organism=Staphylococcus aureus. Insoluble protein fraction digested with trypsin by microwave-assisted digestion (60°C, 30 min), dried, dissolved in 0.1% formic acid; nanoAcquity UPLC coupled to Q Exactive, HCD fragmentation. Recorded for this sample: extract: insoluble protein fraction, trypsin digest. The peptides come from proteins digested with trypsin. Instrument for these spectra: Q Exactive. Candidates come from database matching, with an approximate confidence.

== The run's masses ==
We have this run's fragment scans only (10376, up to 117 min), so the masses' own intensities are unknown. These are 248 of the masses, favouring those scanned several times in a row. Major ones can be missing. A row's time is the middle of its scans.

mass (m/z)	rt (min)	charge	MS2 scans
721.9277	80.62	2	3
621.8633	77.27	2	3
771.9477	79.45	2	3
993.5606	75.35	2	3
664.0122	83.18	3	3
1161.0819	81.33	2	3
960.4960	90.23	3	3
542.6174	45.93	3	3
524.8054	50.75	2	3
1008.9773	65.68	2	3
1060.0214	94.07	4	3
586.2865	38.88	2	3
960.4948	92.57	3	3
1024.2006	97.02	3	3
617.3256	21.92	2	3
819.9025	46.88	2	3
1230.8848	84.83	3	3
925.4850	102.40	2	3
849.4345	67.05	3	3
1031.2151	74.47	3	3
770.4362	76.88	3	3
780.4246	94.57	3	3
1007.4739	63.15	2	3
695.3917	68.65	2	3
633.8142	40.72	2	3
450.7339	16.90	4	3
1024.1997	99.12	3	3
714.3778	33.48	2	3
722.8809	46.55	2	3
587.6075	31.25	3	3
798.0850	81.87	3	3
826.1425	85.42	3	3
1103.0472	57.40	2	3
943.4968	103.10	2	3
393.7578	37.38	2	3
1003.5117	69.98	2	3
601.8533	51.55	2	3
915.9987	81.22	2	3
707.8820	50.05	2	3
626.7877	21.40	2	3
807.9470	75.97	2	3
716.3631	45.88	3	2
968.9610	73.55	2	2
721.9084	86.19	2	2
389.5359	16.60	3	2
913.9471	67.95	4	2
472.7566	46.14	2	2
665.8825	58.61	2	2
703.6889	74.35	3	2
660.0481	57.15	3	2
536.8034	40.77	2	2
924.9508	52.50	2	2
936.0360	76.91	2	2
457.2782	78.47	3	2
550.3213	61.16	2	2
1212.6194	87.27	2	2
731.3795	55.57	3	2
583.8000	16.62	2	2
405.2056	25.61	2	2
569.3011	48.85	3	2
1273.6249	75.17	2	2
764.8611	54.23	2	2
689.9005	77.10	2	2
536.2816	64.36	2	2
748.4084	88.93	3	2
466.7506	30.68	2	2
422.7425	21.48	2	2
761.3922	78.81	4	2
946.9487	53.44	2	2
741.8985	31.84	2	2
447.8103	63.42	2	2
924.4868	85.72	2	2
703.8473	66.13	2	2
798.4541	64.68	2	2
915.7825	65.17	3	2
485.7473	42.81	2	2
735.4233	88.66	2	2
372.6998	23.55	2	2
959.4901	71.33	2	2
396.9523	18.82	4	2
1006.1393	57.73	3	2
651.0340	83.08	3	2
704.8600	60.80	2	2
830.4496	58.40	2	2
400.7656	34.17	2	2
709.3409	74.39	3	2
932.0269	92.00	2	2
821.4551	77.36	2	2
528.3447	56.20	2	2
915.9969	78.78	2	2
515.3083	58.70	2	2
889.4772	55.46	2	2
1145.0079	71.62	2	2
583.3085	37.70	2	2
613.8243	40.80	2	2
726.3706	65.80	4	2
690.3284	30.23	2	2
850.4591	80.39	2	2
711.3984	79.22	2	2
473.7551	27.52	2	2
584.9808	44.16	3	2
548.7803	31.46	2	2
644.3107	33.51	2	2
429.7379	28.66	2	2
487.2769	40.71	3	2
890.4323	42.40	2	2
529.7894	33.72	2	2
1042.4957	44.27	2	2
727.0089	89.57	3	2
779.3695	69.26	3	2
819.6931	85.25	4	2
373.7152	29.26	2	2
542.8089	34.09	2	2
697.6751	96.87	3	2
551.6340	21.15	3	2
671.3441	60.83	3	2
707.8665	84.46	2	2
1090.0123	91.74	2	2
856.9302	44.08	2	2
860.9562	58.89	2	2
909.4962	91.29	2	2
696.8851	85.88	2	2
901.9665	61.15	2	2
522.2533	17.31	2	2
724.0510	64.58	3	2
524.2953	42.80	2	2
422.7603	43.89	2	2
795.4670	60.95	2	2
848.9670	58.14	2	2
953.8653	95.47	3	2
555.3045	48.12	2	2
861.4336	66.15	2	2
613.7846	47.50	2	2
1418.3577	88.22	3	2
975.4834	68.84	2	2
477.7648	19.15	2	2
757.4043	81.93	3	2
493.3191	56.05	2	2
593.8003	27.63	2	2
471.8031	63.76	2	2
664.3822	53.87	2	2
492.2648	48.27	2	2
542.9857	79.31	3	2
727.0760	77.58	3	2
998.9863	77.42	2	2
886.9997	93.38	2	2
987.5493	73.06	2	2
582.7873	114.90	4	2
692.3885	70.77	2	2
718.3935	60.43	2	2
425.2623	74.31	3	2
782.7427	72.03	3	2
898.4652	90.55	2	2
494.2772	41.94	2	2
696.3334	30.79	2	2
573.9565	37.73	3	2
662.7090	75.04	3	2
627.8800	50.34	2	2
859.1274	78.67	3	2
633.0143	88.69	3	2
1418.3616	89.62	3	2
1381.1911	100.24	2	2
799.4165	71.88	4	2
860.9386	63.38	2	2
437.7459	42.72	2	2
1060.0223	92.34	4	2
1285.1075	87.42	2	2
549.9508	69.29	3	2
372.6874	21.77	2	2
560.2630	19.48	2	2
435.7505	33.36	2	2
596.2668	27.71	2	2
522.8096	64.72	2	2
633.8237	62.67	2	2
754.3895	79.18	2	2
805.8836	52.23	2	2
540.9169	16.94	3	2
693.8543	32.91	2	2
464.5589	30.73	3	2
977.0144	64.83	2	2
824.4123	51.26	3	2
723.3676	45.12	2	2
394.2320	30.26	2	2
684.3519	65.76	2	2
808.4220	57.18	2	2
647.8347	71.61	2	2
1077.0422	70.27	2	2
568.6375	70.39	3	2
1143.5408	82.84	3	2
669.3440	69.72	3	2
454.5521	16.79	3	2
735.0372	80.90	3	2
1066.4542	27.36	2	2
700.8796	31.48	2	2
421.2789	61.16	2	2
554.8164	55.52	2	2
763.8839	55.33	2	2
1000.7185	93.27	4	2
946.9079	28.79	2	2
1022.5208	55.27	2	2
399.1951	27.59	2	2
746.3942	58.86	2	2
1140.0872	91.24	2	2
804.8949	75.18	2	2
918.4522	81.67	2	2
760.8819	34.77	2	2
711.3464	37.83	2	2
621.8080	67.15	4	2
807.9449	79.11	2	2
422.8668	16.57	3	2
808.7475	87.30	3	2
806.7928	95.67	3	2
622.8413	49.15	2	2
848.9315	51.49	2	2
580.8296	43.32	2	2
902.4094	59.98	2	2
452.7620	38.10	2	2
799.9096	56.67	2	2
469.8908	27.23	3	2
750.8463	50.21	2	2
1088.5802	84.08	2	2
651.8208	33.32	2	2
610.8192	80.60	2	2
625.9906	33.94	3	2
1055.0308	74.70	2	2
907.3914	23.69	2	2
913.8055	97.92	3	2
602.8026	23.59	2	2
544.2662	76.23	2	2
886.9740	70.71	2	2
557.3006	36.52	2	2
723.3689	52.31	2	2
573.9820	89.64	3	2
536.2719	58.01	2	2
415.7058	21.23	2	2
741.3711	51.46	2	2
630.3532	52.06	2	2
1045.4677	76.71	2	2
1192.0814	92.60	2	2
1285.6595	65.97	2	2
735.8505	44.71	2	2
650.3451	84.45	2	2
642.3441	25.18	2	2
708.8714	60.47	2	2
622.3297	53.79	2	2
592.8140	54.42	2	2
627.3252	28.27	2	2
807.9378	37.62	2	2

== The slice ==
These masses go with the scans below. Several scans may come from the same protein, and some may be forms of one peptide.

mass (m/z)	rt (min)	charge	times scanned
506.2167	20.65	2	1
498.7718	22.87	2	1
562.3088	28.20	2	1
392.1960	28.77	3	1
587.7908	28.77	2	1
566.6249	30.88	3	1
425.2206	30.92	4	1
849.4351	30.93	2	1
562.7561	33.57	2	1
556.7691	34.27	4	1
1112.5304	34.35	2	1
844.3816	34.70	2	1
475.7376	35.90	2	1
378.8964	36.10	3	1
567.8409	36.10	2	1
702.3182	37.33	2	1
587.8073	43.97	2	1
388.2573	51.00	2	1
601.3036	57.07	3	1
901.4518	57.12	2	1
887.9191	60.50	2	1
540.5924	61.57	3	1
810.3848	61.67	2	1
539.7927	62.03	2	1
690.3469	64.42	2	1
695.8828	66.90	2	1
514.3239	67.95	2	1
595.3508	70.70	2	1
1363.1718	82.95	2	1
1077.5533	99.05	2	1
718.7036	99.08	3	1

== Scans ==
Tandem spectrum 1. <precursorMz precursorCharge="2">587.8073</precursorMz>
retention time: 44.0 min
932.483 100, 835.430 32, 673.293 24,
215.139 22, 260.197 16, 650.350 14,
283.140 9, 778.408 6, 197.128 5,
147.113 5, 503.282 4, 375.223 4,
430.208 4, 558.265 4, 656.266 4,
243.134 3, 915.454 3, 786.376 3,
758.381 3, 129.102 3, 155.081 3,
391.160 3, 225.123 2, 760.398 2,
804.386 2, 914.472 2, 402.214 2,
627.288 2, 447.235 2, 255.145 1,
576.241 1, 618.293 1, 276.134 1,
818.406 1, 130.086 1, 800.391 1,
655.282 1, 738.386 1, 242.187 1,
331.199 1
Candidate: ELPGQFQDLK (secure, 99%)
Peaks accounted for:
- y1-H2O, 129.102
- y1-NH3, 130.086
- y1, 147.113
- int. PG, 155.081
- a2, 215.139
- b2-H2O, 225.123
- y2-H2O, 242.187
- b2, 243.134
- y2, 260.197
- int. QF, 276.134
- int. PGQ, 283.140
- y3, 375.223
- int. FQD, 391.160
- int. PGQF, 430.208
- y4, 503.282
- int. PGQFQ, 558.265
- y5, 650.350
- int. PGQFQD, 673.293
- y6-H2O, 760.398
- y6, 778.408
- b7, 800.391
- y7-NH3, 818.406
- y7, 835.430
- y8-H2O, 914.472
- y8-NH3, 915.454
- y8, 932.483

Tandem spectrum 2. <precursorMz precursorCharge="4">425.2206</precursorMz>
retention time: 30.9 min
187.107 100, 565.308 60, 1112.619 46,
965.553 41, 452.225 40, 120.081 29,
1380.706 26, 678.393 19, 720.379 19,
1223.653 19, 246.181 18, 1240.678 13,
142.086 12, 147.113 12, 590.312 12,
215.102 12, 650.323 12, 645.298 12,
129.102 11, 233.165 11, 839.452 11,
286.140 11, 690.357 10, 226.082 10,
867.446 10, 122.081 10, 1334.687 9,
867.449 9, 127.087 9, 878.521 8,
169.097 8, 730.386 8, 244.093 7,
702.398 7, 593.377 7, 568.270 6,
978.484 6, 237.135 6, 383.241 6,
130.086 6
Candidate: DVNEQFSERPIHVK (secure, 99%)
Peaks accounted for:
- imm. F, 120.081
- y1-H2O, 129.102
- y1-NH3, 130.086
- y1, 147.113
- a2, 187.107
- b2, 215.102
- int. NE-H2O, 226.082
- int. HV, 237.135
- int. NE, 244.093
- y2, 246.181
- y3, 383.241
- y5, 593.377
- y7, 878.521
- y8, 965.553
- y9, 1112.619
- y10-NH3, 1223.653
- y10, 1240.678

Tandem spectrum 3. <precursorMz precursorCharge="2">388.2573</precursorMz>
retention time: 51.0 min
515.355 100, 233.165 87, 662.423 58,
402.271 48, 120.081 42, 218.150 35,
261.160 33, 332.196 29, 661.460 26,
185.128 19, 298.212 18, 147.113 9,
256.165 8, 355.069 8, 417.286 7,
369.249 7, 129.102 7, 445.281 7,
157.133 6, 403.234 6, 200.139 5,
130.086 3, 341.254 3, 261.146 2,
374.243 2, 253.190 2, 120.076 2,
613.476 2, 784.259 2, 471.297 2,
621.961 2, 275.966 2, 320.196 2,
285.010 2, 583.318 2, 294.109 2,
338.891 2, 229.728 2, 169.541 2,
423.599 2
Candidate: LFIAIAK (secure, 99%)
Peaks accounted for:
- imm. F, 120.081
- y1-H2O, 129.102
- y1-NH3, 130.086
- y1, 147.113
- int. IA-CO, 157.133
- int. IA, 185.128
- y2-H2O, 200.139
- y2, 218.150
- a2, 233.165
- int. AIA, 256.165
- b2, 261.160
- int. IAI, 298.212
- int. FIA, 332.196
- int. IAIA, 369.249
- b3, 374.243
- y4, 402.271
- a4, 417.286
- b4, 445.281
- y5, 515.355
- y6, 662.423

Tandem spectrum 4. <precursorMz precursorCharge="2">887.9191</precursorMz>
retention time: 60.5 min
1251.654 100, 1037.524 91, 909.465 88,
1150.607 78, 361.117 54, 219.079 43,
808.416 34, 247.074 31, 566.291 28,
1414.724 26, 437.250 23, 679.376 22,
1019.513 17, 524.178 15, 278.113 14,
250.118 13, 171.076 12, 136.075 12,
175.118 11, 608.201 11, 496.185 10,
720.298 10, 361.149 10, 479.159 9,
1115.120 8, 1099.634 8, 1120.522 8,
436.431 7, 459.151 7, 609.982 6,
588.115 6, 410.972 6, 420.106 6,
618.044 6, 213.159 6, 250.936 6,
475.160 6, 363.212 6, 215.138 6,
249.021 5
Candidate: DMNYTLQTEIEYVR (secure, 99%)
Peaks accounted for:
- imm. Y, 136.075
- y1, 175.118
- int. TL, 215.138
- a2, 219.079
- b2, 247.074
- int. NY-CO, 250.118
- int. NY, 278.113
- b3, 361.117
- y3, 437.250
- a4, 496.185
- b4, 524.178
- y4, 566.291
- b5-NH3, 608.201
- y5, 679.376
- b6-H2O, 720.298
- y6, 808.416
- y7, 909.465
- y8-H2O, 1019.513
- y8, 1037.524
- y9, 1150.607
- y10, 1251.654
- y11, 1414.724

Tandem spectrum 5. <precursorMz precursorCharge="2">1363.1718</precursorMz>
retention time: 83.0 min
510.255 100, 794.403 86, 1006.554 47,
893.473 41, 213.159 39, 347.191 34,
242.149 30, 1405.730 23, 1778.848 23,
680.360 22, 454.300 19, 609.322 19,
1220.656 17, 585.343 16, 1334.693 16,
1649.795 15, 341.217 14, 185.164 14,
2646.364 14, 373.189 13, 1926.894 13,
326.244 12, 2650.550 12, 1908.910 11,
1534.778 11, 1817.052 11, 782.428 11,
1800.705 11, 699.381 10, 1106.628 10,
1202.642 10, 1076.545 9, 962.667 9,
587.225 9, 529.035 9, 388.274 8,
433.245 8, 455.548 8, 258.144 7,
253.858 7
Candidate: IVIQMNTFEDEANDVLVNAVYAEK (secure, 99%)
Peaks accounted for:
- a2, 185.164
- b2, 213.159
- int. IQ, 242.149
- y2-H2O, 258.144
- b3, 326.244
- int. VIQ, 341.217
- y3, 347.191
- int. IQM, 373.189
- b4, 454.300
- y4, 510.255
- b5, 585.343
- y5, 609.322
- y6, 680.360
- b6, 699.381
- b7-H2O, 782.428
- y7, 794.403
- y8, 893.473
- y9, 1006.554
- b9, 1076.545
- y11-H2O, 1202.642
- y11, 1220.656
- y12, 1334.693
- y13, 1405.730
- y14, 1534.778
- y15, 1649.795
- y16, 1778.848

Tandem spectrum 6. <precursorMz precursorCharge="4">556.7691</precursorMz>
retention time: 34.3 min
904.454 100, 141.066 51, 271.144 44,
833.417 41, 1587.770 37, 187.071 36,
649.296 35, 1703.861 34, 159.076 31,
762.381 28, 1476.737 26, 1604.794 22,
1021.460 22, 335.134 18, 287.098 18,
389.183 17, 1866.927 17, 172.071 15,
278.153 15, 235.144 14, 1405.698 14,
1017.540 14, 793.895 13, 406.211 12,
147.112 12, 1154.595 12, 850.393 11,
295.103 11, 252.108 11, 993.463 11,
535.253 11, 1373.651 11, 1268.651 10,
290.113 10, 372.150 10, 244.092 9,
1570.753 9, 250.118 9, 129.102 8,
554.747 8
Candidate: ADGNYVQAHNHIAALNEQMK (secure, 99%)
Peaks accounted for:
- y1-H2O, 129.102
- y1, 147.112
- a2, 159.076
- int. GN, 172.071
- b2, 187.071
- b3, 244.092
- int. HN, 252.108
- y2, 278.153
- int. DGN, 287.098
- int. GNY, 335.134
- int. NEQ, 372.150
- y3-NH3, 389.183
- y3, 406.211
- y4, 535.253
- y5, 649.296
- y6, 762.381
- y14-H2O(2+), 793.895
- y7, 833.417
- y8, 904.454
- y9, 1017.540
- y10, 1154.595
- y12, 1405.698
- y13, 1476.737
- y14-NH3, 1587.770
- y14, 1604.794
- y15, 1703.861
- y16, 1866.927

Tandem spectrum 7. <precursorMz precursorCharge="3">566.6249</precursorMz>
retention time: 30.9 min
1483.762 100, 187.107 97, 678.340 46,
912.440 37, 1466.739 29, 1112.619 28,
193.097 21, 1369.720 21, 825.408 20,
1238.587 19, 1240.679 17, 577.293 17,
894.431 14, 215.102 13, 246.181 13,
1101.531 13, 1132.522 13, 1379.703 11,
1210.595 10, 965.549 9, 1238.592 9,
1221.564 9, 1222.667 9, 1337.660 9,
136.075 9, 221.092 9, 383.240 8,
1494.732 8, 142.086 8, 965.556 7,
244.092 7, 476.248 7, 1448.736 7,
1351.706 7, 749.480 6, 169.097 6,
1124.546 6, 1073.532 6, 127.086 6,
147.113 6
Same neutral mass as scan 2, at another charge and at about the same time. The peaks in common include scan 2's b2, y1, y2, y3, y8, y9 and y10.
Candidate: DVNEQFSERPIHVK (secure, 99%)
Peaks accounted for:
- y1, 147.113
- a2, 187.107
- b2, 215.102
- int. NE, 244.092
- y2, 246.181
- y3, 383.240
- y6, 749.480
- y8, 965.549
- y9, 1112.619
- y10-H2O, 1222.667
- y10, 1240.679
- y11-H2O, 1351.706
- y11, 1369.720
- y12-NH3, 1466.739
- y12, 1483.762

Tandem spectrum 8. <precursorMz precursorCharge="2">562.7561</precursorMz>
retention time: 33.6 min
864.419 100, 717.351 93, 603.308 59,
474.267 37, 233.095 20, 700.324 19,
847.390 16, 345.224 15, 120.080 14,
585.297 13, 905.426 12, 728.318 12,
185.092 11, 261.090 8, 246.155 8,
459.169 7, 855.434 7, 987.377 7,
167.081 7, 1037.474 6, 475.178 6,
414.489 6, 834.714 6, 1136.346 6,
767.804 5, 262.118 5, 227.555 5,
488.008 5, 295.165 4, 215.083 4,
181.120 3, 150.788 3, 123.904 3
Candidate: EMFNEEVAR (secure, 99%)
Peaks accounted for:
- imm. F, 120.080
- a2, 233.095
- y2, 246.155
- b2, 261.090
- int. FN, 262.118
- y3, 345.224
- y4, 474.267
- y5-H2O, 585.297
- y5, 603.308
- y6-NH3, 700.324
- y6, 717.351
- y7-NH3, 847.390
- y7, 864.419

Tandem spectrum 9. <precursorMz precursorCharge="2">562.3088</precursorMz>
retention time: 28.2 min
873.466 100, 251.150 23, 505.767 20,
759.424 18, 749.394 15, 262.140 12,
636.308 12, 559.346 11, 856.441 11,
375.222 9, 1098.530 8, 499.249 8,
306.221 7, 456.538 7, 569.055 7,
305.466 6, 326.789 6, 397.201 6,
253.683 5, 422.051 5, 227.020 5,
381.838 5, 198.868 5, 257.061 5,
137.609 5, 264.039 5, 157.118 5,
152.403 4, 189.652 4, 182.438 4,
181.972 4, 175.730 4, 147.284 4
Candidate: IHNAEALLDK (secure, 99%)
Peaks accounted for:
- b2, 251.150
- y2, 262.140
- y3, 375.222
- y9(2+), 505.767
- y5, 559.346
- b6, 636.308
- b7, 749.394
- y7, 759.424
- y8-NH3, 856.441
- y8, 873.466

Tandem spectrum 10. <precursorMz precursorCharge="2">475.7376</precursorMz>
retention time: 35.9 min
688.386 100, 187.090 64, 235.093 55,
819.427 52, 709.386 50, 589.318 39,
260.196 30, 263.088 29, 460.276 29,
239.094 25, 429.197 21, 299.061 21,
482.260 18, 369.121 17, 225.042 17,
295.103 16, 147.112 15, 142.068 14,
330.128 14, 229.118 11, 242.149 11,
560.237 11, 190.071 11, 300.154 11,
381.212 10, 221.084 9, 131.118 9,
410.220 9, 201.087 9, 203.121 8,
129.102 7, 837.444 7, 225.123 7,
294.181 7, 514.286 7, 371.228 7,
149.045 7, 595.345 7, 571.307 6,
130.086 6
Candidate: MMVEAEIK (secure, 99%)
Peaks accounted for:
- y1-H2O, 129.102
- y1-NH3, 130.086
- y1, 147.112
- int. EA, 201.087
- int. VE, 229.118
- a2, 235.093
- y2, 260.196
- b2, 263.088
- int. VEA, 300.154
- int. EAE, 330.128
- y3-H2O, 371.228
- y7(2+), 410.220
- int. VEAE, 429.197
- y4, 460.276
- y5-H2O, 571.307
- y5, 589.318
- y6, 688.386
- y7, 819.427

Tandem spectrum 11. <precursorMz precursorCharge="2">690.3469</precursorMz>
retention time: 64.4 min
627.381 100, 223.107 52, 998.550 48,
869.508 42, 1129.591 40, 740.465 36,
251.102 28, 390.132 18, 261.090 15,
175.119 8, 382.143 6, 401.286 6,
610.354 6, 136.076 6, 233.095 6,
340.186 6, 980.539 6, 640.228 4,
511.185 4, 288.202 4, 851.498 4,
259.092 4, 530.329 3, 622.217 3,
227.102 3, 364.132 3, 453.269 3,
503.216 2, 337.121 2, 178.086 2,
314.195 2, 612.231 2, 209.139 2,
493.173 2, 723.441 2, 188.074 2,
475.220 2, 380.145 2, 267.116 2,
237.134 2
Candidate: SYMEEIPELIR (secure, 99%)
Peaks accounted for:
- imm. Y, 136.076
- y1, 175.119
- a2, 223.107
- int. PE, 227.102
- int. ME-CO, 233.095
- b2, 251.102
- int. EE, 259.092
- int. ME, 261.090
- y2, 288.202
- y5(2+), 314.195
- int. EIP, 340.186
- b3-H2O, 364.132
- b3, 382.143
- int. MEE, 390.132
- y3, 401.286
- int. IPEL, 453.269
- b4-H2O, 493.173
- int. MEEI, 503.216
- b4, 511.185
- y4, 530.329
- y5-NH3, 610.354
- a5, 612.231
- b5-H2O, 622.217
- y5, 627.381
- b5, 640.228
- y6-NH3, 723.441
- y6, 740.465
- y7-H2O, 851.498
- y7, 869.508
- y8-H2O, 980.539
- y8, 998.550
- y9, 1129.591

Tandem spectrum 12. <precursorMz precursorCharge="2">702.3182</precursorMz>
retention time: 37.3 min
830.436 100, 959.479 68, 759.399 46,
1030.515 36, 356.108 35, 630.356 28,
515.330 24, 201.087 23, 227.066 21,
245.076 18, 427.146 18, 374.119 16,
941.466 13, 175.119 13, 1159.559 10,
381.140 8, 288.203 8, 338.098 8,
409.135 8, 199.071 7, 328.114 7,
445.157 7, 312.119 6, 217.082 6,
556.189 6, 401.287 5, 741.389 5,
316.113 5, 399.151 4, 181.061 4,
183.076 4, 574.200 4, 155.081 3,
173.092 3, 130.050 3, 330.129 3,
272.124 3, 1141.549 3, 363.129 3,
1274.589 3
Candidate: EDEAEAEDNLLR (secure, 99%)
Peaks accounted for:
- int. EA-CO, 173.092
- y1, 175.119
- int. EA-H2O, 183.076
- int. EA, 201.087
- a2, 217.082
- b2-H2O, 227.066
- b2, 245.076
- int. AEA, 272.124
- y2, 288.203
- int. EAE-H2O, 312.119
- int. DEA, 316.113
- int. EAE, 330.129
- b3-H2O, 356.108
- b3, 374.119
- y3, 401.287
- b4-H2O, 427.146
- b4, 445.157
- y4, 515.330
- b5-H2O, 556.189
- b5, 574.200
- y5, 630.356
- y6-H2O, 741.389
- y6, 759.399
- y7, 830.436
- y8-H2O, 941.466
- y8, 959.479
- y9, 1030.515
- y10-H2O, 1141.549
- y10, 1159.559
- y11, 1274.589

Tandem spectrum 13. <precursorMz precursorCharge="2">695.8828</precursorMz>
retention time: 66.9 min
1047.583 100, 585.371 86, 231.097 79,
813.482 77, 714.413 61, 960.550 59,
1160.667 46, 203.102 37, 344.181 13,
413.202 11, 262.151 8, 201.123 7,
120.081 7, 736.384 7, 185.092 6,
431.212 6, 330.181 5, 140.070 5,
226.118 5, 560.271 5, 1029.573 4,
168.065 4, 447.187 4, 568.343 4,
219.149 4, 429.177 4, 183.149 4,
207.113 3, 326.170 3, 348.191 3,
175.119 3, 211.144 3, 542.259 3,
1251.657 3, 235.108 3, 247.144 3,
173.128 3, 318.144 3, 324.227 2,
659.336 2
Candidate: TELSFVEPLISR (secure, 99%)
Peaks accounted for:
- imm. F, 120.081
- int. LS-CO, 173.128
- y1, 175.119
- int. PL-CO, 183.149
- int. LS, 201.123
- a2, 203.102
- int. SF-CO, 207.113
- int. PL, 211.144
- int. FV-CO, 219.149
- b2, 231.097
- int. SF, 235.108
- int. FV, 247.144
- y2, 262.151
- int. PLI, 324.227
- b3-H2O, 326.170
- int. LSF-H2O, 330.181
- b3, 344.181
- int. LSF, 348.191
- b4-H2O, 413.202
- b4, 431.212
- b5-H2O, 560.271
- y5-NH3, 568.343
- y5, 585.371
- b6-H2O, 659.336
- y6, 714.413
- y7, 813.482
- y8, 960.550
- y9-H2O, 1029.573
- y9, 1047.583
- y10, 1160.667

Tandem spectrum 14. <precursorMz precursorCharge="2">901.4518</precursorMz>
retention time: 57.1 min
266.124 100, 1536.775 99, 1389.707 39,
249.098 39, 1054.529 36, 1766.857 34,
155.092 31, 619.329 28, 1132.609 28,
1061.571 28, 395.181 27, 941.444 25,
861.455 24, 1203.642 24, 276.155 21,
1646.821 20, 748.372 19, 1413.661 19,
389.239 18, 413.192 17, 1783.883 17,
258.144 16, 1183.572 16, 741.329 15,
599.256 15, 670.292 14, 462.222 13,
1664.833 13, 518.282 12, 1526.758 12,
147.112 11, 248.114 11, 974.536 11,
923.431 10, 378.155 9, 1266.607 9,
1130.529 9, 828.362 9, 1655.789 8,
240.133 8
Candidate: HQFGEAASLLETEIEK (secure, 99%)
Peaks accounted for:
- y1, 147.112
- b2-H2O, 248.114
- b2-NH3, 249.098
- y2-H2O, 258.144
- b2, 266.124
- y2, 276.155
- y3, 389.239
- b3-H2O, 395.181
- b3, 413.192
- b9-H2O(2+), 462.222
- y4, 518.282
- b5, 599.256
- y5, 619.329
- b6, 670.292
- b7, 741.329
- y6, 748.372
- b8, 828.362
- y7, 861.455
- b9-H2O, 923.431
- b9, 941.444
- y8, 974.536
- b10, 1054.529
- y9, 1061.571
- y10, 1132.609
- b11, 1183.572
- y11, 1203.642
- b12-H2O, 1266.607
- y13, 1389.707
- b13, 1413.661
- b14, 1526.758
- y14, 1536.775
- y15-H2O, 1646.821
- b15, 1655.789
- y15, 1664.833

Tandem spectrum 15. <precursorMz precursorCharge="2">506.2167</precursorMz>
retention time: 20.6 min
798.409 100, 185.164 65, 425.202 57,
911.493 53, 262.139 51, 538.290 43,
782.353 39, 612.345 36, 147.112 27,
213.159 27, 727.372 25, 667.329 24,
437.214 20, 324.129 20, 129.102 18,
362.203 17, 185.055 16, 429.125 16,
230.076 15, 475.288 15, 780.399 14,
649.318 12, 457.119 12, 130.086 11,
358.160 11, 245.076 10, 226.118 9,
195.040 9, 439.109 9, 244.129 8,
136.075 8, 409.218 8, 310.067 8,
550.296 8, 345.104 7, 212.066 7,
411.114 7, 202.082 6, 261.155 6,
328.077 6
Candidate: DNDELYDK (secure, 99%)
Peaks accounted for:
- y1-H2O, 129.102
- y1-NH3, 130.086
- imm. Y, 136.075
- y1, 147.112
- a2, 202.082
- b2-H2O, 212.066
- b2, 230.076
- y2-H2O, 244.129
- y2, 262.139
- b3-NH3, 328.077
- b3, 345.104
- int. DEL, 358.160
- y3, 425.202
- b4-NH3, 457.119
- y4, 538.290
- y5-H2O, 649.318
- y5, 667.329
- y6, 782.353

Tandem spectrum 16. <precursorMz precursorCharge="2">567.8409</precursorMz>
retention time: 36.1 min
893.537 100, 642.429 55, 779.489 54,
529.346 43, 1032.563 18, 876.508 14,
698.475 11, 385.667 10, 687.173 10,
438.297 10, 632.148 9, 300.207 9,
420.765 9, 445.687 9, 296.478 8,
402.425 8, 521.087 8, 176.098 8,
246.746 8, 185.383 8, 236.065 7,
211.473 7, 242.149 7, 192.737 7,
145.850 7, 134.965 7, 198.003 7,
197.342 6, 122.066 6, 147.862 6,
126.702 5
Candidate: LQNHLIQLR (secure, 99%)
Peaks accounted for:
- b2, 242.149
- y4, 529.346
- y5, 642.429
- y6, 779.489
- y7-NH3, 876.508
- y7, 893.537

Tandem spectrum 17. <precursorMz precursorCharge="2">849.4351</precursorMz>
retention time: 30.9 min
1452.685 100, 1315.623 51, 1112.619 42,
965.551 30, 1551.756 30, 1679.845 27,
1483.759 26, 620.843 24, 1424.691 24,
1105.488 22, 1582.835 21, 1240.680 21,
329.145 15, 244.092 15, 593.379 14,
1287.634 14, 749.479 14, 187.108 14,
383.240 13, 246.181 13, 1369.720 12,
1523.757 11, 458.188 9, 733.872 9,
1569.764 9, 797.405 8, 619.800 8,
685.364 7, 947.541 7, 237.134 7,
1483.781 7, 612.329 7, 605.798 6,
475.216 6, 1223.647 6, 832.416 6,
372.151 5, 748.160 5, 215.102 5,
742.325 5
Same neutral mass as scan 2, at another charge and at about the same time. Shared peaks include scan 2's b2, y2, y3, y5, y8, y9 and y10.
Candidate: DVNEQFSERPIHVK (secure, 99%)
Peaks accounted for:
- a2, 187.108
- b2, 215.102
- int. HV, 237.134
- int. NE, 244.092
- y2, 246.181
- b3, 329.145
- int. NEQ, 372.151
- y3, 383.240
- b4, 458.188
- y5, 593.379
- y10-NH3(2+), 612.329
- y10(2+), 620.843
- y11(2+), 685.364
- y12-NH3(2+), 733.872
- y6, 749.479
- y8-H2O, 947.541
- y8, 965.551
- b9, 1105.488
- y9, 1112.619
- y10-NH3, 1223.647
- y10, 1240.680
- a11, 1287.634
- b11, 1315.623
- y11, 1369.720
- a12, 1424.691
- b12, 1452.685
- y12, 1483.759
- a13, 1523.757
- b13, 1551.756
- y13, 1582.835

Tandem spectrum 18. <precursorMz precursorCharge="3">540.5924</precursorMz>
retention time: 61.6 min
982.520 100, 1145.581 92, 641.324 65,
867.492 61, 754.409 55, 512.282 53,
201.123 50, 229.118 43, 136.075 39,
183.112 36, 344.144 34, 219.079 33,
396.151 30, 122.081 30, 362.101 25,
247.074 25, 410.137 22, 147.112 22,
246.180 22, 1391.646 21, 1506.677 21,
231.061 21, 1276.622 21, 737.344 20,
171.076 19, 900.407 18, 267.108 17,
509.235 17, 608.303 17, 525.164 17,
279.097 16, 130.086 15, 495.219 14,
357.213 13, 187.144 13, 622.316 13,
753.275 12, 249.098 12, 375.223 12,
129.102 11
Candidate: LDDMYDLIEHEVK (secure, 99%)
Peaks accounted for:
- y1-H2O, 129.102
- y1-NH3, 130.086
- imm. Y, 136.075
- y1, 147.112
- a2, 201.123
- int. DM-CO, 219.079
- b2, 229.118
- int. DD, 231.061
- y2, 246.180
- int. DM, 247.074
- int. EH-H2O, 249.098
- int. EH, 267.108
- int. YD, 279.097
- b3, 344.144
- y3-H2O, 357.213
- int. DDM, 362.101
- y3, 375.223
- int. EHE, 396.151
- int. DMY, 410.137
- int. EHEV, 495.219
- int. IEHE, 509.235
- y4, 512.282
- int. DDMY, 525.164
- y5, 641.324
- b6, 753.275
- y6, 754.409
- y7, 867.492
- y8, 982.520
- y9, 1145.581
- y10, 1276.622
- y11, 1391.646
- y12, 1506.677

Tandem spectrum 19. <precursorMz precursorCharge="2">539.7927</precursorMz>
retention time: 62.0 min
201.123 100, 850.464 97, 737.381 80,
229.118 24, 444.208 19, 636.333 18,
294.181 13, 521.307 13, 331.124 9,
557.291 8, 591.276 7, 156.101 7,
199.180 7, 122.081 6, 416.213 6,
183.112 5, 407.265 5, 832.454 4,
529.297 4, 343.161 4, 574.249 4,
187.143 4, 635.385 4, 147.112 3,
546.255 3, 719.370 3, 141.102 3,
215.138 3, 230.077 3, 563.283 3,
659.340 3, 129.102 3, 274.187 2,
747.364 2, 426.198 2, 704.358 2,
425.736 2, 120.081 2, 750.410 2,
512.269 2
Candidate: DIITDNLFK (secure, 99%)
Peaks accounted for:
- imm. F, 120.081
- y1-H2O, 129.102
- y1, 147.112
- int. IT-CO, 187.143
- a2, 201.123
- int. IT, 215.138
- b2, 229.118
- int. DN, 230.077
- y2, 294.181
- int. TDN, 331.124
- int. DNL, 343.161
- y3, 407.265
- y7(2+), 425.736
- int. ITDN, 444.208
- y4, 521.307
- y5, 636.333
- y6-H2O, 719.370
- y6, 737.381
- y7-H2O, 832.454
- y7, 850.464

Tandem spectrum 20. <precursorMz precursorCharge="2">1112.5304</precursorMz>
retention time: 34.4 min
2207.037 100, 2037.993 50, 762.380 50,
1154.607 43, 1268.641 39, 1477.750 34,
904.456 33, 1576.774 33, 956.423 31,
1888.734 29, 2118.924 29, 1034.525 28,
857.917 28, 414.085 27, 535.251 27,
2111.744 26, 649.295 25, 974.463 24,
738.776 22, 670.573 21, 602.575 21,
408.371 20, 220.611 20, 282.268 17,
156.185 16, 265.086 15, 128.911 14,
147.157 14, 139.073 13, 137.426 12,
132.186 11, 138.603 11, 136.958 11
The same neutral mass as scan 6, at another charge and at about the same time. Shared peaks include scan 6's y4, y5, y6, y8 and y10.
Candidate: ADGNYVQAHNHIAALNEQMK (probable, 90%)
Peaks accounted for:
- y4, 535.251
- y5, 649.295
- y6, 762.380
- y8, 904.456
- b9, 956.423
- y10, 1154.607
- y11, 1268.641
- y18, 2037.993

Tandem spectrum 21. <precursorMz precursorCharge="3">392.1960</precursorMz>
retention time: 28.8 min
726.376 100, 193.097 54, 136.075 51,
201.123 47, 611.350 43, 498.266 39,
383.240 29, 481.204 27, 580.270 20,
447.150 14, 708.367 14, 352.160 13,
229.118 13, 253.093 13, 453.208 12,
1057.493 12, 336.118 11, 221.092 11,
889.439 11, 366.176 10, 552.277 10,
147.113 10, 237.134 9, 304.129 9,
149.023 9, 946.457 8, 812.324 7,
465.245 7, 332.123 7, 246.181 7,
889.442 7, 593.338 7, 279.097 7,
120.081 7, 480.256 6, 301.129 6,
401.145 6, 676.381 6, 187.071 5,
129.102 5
Candidate: VEGYDLDHVK (secure, 99%)
Peaks accounted for:
- y1-H2O, 129.102
- imm. Y, 136.075
- y1, 147.113
- int. EG, 187.071
- int. GY-CO, 193.097
- a2, 201.123
- int. GY, 221.092
- b2, 229.118
- int. HV, 237.134
- y2, 246.181
- int. DH, 253.093
- int. YD, 279.097
- int. GYD, 336.118
- int. DHV, 352.160
- int. LDH, 366.176
- y3, 383.240
- int. LDHV, 465.245
- y4-H2O, 480.256
- int. DLDH, 481.204
- y4, 498.266
- y5-H2O, 593.338
- y5, 611.350
- y6-H2O, 708.367
- y6, 726.376
- y7, 889.442
- y8, 946.457
- y9-H2O, 1057.493

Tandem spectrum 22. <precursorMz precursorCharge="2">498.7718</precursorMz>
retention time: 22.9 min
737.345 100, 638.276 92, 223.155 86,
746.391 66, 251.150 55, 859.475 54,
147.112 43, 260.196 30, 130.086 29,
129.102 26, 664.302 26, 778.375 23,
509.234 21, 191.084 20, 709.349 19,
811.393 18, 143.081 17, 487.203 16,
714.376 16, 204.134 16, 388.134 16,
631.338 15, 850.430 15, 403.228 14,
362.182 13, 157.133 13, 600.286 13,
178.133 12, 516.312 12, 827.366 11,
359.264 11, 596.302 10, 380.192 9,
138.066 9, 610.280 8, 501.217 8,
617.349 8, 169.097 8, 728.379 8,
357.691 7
Candidate: HIEEEVIK (secure, 99%)
Peaks accounted for:
- y1-H2O, 129.102
- y1-NH3, 130.086
- y1, 147.112
- a2, 223.155
- b2, 251.150
- y2, 260.196
- y3, 359.264
- b3-H2O, 362.182
- b3, 380.192
- int. EEE, 388.134
- int. EEEV, 487.203
- int. IEEE, 501.217
- b4, 509.234
- a5, 610.280
- y5, 617.349
- b5, 638.276
- a6, 709.349
- y6-H2O, 728.379
- b6, 737.345
- y6, 746.391
- b7, 850.430
- y7, 859.475

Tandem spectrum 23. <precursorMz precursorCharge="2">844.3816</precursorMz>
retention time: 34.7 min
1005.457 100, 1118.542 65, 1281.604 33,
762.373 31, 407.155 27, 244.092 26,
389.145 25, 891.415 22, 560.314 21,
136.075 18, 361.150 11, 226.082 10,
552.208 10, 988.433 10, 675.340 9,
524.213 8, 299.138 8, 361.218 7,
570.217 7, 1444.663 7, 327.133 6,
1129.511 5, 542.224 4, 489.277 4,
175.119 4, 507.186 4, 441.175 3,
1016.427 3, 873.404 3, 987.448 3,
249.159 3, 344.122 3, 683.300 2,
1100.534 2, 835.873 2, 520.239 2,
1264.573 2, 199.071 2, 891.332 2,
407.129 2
Candidate: ENYYINESDAQSVR (secure, 99%)
Peaks accounted for:
- imm. Y, 136.075
- y1, 175.119
- b2-H2O, 226.082
- b2, 244.092
- int. YY-CO, 299.138
- int. YY, 327.133
- y3, 361.218
- b3-H2O, 389.145
- b3, 407.155
- int. NYY, 441.175
- y4, 489.277
- int. YINE, 520.239
- a4, 542.224
- b4-H2O, 552.208
- y5, 560.314
- b4, 570.217
- y6, 675.340
- b5, 683.300
- y7, 762.373
- precursor-NH3(2+), 835.873
- y8-H2O, 873.404
- y8, 891.415
- y9-H2O, 987.448
- y9-NH3, 988.433
- y9, 1005.457
- y10-H2O, 1100.534
- y10, 1118.542
- y11-NH3, 1264.573
- y11, 1281.604
- y12, 1444.663

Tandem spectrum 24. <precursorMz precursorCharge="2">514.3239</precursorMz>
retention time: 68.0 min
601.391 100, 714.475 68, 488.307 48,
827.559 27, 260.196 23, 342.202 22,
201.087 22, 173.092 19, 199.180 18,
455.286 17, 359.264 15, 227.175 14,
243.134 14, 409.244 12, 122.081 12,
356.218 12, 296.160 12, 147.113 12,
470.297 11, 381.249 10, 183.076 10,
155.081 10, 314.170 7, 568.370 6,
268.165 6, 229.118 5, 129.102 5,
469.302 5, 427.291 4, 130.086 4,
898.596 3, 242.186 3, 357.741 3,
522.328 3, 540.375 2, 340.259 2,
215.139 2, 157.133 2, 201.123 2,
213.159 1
Candidate: EALLIEVLK (secure, 99%)
Peaks accounted for:
- y1-H2O, 129.102
- y1-NH3, 130.086
- y1, 147.113
- a2, 173.092
- b2-H2O, 183.076
- int. LL-CO, 199.180
- b2, 201.087
- int. EV-CO, 201.123
- int. VL, 213.159
- int. IE-CO, 215.139
- int. LL, 227.175
- int. EV, 229.118
- y2-H2O, 242.186
- int. IE, 243.134
- y2, 260.196
- b3-H2O, 296.160
- b3, 314.170
- int. LLI, 340.259
- int. IEV, 342.202
- int. LIE, 356.218
- y6(2+), 357.741
- y3, 359.264
- b4-H2O, 409.244
- int. LIEV, 455.286
- int. LLIE, 469.302
- y4-H2O, 470.297
- y4, 488.307
- b5-H2O, 522.328
- y5, 601.391
- y6, 714.475
- y7, 827.559
- y8, 898.596

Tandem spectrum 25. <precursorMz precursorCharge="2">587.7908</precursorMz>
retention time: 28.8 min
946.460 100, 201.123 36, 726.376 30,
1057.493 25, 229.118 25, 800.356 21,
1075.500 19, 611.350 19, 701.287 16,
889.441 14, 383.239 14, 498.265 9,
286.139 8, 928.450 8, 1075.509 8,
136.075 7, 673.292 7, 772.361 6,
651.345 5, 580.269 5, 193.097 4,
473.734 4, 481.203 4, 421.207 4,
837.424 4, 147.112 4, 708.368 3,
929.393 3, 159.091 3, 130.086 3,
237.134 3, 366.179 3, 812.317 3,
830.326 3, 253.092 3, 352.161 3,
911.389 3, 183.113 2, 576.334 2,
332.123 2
The same neutral mass as scan 21, at another charge and at about the same time. Shared peaks include scan 21's b2, y1, y3, y4, y5, y6, y7 and y8.
Candidate: VEGYDLDHVK (secure, 99%)
Peaks accounted for:
- y1-NH3, 130.086
- imm. Y, 136.075
- y1, 147.112
- a2, 201.123
- b2, 229.118
- int. HV, 237.134
- int. DH, 253.092
- b3, 286.139
- int. DHV, 352.161
- int. LDH, 366.179
- y3, 383.239
- y8(2+), 473.734
- int. DLDH, 481.203
- y4, 498.265
- y5, 611.350
- y6-H2O, 708.368
- y6, 726.376
- y7, 889.441
- b8-H2O, 911.389
- y8-H2O, 928.450
- b8, 929.393
- y8, 946.460
- y9-H2O, 1057.493
- y9, 1075.509

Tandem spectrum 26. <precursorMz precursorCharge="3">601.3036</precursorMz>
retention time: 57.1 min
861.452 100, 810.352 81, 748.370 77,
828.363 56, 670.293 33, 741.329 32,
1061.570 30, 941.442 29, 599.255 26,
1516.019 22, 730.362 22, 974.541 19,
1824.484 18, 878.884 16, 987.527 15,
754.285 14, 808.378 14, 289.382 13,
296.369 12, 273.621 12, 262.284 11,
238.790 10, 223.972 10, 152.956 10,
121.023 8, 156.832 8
Same neutral mass as scan 14, in a different charge state and at about the same time. The peaks in common include that scan's b6, b7, b8, b9, y6, y7, y8 and y9.
Candidate: HQFGEAASLLETEIEK (probable, 90%)
Peaks accounted for:
- b5, 599.255
- b6, 670.293
- y6-H2O, 730.362
- b7, 741.329
- y6, 748.370
- b8-H2O, 810.352
- b8, 828.363
- y7, 861.452
- b9, 941.442
- y8, 974.541
- y9, 1061.570

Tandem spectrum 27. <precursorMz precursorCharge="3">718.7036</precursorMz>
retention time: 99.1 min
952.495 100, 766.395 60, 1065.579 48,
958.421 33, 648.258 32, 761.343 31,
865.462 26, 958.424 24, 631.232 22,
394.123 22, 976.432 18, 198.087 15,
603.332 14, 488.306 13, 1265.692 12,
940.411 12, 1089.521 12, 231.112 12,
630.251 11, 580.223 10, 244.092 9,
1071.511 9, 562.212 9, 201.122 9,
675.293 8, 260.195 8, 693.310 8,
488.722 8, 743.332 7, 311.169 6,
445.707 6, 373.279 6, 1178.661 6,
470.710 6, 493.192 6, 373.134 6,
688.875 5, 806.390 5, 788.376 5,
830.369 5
Candidate: QFENEIQSLISVYDDILK (secure, 99%)
Peaks accounted for:
- int. SL, 201.122
- int. EN, 244.092
- y2, 260.195
- int. ENE, 373.134
- y3, 373.279
- int. YDD, 394.123
- y4, 488.306
- int. VYDD, 493.192
- y5, 603.332
- b5-H2O, 630.251
- b5-NH3, 631.232
- b5, 648.258
- b6-H2O, 743.332
- b6, 761.343
- y6, 766.395
- y7, 865.462
- y8, 952.495
- b8-H2O, 958.424
- b8, 976.432
- y9, 1065.579
- b9-H2O, 1071.511
- b9, 1089.521
- y10, 1178.661
- y11, 1265.692

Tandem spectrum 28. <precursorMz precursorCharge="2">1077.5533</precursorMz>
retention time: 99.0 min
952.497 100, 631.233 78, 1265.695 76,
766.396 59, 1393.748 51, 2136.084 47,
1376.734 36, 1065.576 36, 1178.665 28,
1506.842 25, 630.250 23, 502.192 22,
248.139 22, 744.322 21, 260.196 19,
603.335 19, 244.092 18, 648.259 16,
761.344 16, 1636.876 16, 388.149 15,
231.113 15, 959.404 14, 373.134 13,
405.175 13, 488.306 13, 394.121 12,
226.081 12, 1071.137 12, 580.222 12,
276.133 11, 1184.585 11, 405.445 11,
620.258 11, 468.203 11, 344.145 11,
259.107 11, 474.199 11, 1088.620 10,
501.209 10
Same neutral mass as scan 27, at another charge and at about the same time. Recurring here: scan 27's y2, y4, y5, y6, y8, y9, y10 and y11.
Candidate: QFENEIQSLISVYDDILK (secure, 99%)
Peaks accounted for:
- int. EN-H2O, 226.081
- int. EN, 244.092
- a2, 248.139
- b2-NH3, 259.107
- y2, 260.196
- b2, 276.133
- int. DDI, 344.145
- int. ENE, 373.134
- b3-NH3, 388.149
- int. YDD, 394.121
- b3, 405.175
- y4, 488.306
- b4-H2O, 501.209
- b4-NH3, 502.192
- y5, 603.335
- b5-H2O, 630.250
- b5-NH3, 631.233
- b5, 648.259
- b6-NH3, 744.322
- b6, 761.344
- y6, 766.396
- y8, 952.497
- b8-NH3, 959.404
- y9, 1065.576
- y10, 1178.665
- b10-H2O, 1184.585
- y11, 1265.695
- y12-NH3, 1376.734
- y12, 1393.748
- y13, 1506.842

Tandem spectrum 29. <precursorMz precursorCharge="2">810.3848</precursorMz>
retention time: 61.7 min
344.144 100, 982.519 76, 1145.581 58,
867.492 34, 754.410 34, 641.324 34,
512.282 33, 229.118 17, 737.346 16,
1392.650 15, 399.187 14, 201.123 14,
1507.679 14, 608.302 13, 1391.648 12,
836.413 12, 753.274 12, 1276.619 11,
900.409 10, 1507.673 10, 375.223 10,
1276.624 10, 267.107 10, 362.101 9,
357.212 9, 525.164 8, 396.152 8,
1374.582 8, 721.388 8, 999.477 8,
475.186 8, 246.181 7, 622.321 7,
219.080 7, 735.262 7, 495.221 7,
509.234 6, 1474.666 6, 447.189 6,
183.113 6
Same neutral mass as scan 18, at another charge and at about the same time. Recurring here: that scan's y4, y5, y6, y7, y8, y9, y10 and y11.
Candidate: LDDMYDLIEHEVK (secure, 99%)
Peaks accounted for:
- a2, 201.123
- b2, 229.118
- y2, 246.181
- int. EH, 267.107
- b3, 344.144
- y3-H2O, 357.212
- int. DDM, 362.101
- y3, 375.223
- int. EHE, 396.152
- a4, 447.189
- b4, 475.186
- int. EHEV, 495.221
- int. IEHE, 509.234
- y4, 512.282
- int. DDMY, 525.164
- y5, 641.324
- b6-H2O, 735.262
- b6, 753.274
- y6, 754.410
- y7, 867.492
- y8, 982.519
- y9, 1145.581
- y10, 1276.624
- b11, 1374.582
- y11, 1391.648
- y11+i, 1392.650

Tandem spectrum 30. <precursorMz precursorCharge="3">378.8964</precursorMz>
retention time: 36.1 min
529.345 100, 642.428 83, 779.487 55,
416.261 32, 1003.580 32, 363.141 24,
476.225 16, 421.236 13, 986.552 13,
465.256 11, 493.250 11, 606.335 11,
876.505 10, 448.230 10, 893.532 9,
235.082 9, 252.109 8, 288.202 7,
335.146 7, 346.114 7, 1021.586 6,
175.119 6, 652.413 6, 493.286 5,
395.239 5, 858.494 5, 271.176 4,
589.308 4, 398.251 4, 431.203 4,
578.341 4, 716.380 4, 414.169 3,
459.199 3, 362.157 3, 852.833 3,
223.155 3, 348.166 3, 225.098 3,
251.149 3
The same neutral mass as scan 16, in a different charge state and at about the same time. Shared peaks include that scan's y4, y5, y6 and y7.
Candidate: LQNHLIQLR (secure, 99%)
Peaks accounted for:
- y1, 175.119
- int. HL-CO, 223.155
- int. HL, 251.149
- int. NH, 252.109
- y2-NH3, 271.176
- y2, 288.202
- y3-H2O, 398.251
- y3, 416.261
- a4, 465.256
- b4-NH3, 476.225
- b4, 493.250
- y4, 529.345
- a5, 578.341
- b5-NH3, 589.308
- b5, 606.335
- y5, 642.428
- y6, 779.487
- y7-NH3, 876.505
- y7, 893.532
- y8, 1021.586

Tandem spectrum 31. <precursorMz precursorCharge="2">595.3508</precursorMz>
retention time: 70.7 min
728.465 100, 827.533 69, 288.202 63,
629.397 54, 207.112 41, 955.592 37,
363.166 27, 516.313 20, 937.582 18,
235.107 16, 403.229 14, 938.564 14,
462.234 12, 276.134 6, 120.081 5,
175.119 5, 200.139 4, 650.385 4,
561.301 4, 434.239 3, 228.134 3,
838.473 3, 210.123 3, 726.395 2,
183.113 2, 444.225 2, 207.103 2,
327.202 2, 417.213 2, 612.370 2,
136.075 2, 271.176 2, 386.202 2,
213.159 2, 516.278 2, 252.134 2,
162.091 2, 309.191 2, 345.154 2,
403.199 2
Candidate: SFQVVLIDLR (secure, 99%)
Peaks accounted for:
- imm. F, 120.081
- y1, 175.119
- int. QV-CO, 200.139
- a2, 207.112
- int. VL, 213.159
- int. QV, 228.134
- b2, 235.107
- y2-NH3, 271.176
- int. FQ, 276.134
- y2, 288.202
- int. QVV, 327.202
- b3-H2O, 345.154
- b3, 363.166
- y3-NH3, 386.202
- y3, 403.229
- a4, 434.239
- b4-H2O, 444.225
- b4, 462.234
- y4, 516.313
- b5, 561.301
- y5-NH3, 612.370
- y5, 629.397
- y6, 728.465
- y7, 827.533
- y8-H2O, 937.582
- y8-NH3, 938.564
- y8, 955.592

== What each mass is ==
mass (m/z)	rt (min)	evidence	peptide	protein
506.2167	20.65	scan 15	DNDELYDK	ezrA
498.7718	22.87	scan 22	HIEEEVIK	ezrA
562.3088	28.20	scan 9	IHNAEALLDK	ezrA
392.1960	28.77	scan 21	VEGYDLDHVK	ezrA
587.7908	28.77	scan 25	VEGYDLDHVK	ezrA
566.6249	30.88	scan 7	DVNEQFSERPIHVK	ezrA
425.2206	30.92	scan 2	DVNEQFSERPIHVK	ezrA
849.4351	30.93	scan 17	DVNEQFSERPIHVK	ezrA
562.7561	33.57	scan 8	EMFNEEVAR	relA
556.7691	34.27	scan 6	ADGNYVQAHNHIAALNEQMK	ezrA
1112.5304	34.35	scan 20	ADGNYVQAHNHIAALNEQMK	ezrA
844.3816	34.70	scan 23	ENYYINESDAQSVR	ezrA
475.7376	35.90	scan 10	MMVEAEIK	a variant or close relative of relA
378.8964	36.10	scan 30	LQNHLIQLR	ezrA
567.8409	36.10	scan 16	LQNHLIQLR	ezrA
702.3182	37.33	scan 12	EDEAEAEDNLLR	ezrA
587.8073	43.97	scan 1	ELPGQFQDLK	ezrA
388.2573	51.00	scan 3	LFIAIAK	relA
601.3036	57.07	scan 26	HQFGEAASLLETEIEK	ezrA
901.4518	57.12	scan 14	HQFGEAASLLETEIEK	ezrA
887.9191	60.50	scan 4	DMNYTLQTEIEYVR	ezrA
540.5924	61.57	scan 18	LDDMYDLIEHEVK	ezrA
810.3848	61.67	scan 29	LDDMYDLIEHEVK	ezrA
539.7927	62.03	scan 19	DIITDNLFK	ezrA
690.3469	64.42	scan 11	SYMEEIPELIR	ezrA
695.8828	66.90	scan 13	TELSFVEPLISR	ezrA
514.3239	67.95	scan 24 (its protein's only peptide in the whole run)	EALLIEVLK	Glyoxylate/hydroxypyruvate reductase B (A0A6K5C8K8) (rests on one peptide)
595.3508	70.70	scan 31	SFQVVLIDLR	Alpha/beta hydrolase (A0AA40JM69)
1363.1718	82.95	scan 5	IVIQMNTFEDEANDVLVNAVYAEK	ezrA
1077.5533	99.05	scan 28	QFENEIQSLISVYDDILK	ezrA
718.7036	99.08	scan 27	QFENEIQSLISVYDDILK	ezrA

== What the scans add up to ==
- Scans 1, 2, 4, 5, 6, 7, 9, 11, 12, 13, 14, 15, 16, 17, 18, 19, 20, 21, 22, 23, 25, 26, 27, 28, 29 and 30: 18 peptides of Septation ring formation regulator EzrA (ezrA, P64002). These scans cover residues 88-97, 137-144, 161-176, 189-208, 212-222, 227-236, 244-253, 263-274, 291-303, 313-321, 324-369, 402-422, 459-472, 481-504 and 556-563 of its 564 residues.
- Scans 3, 8 and 10: 3 peptides of GTP pyrophosphokinase (relA, P0A0F0) or of its close relatives.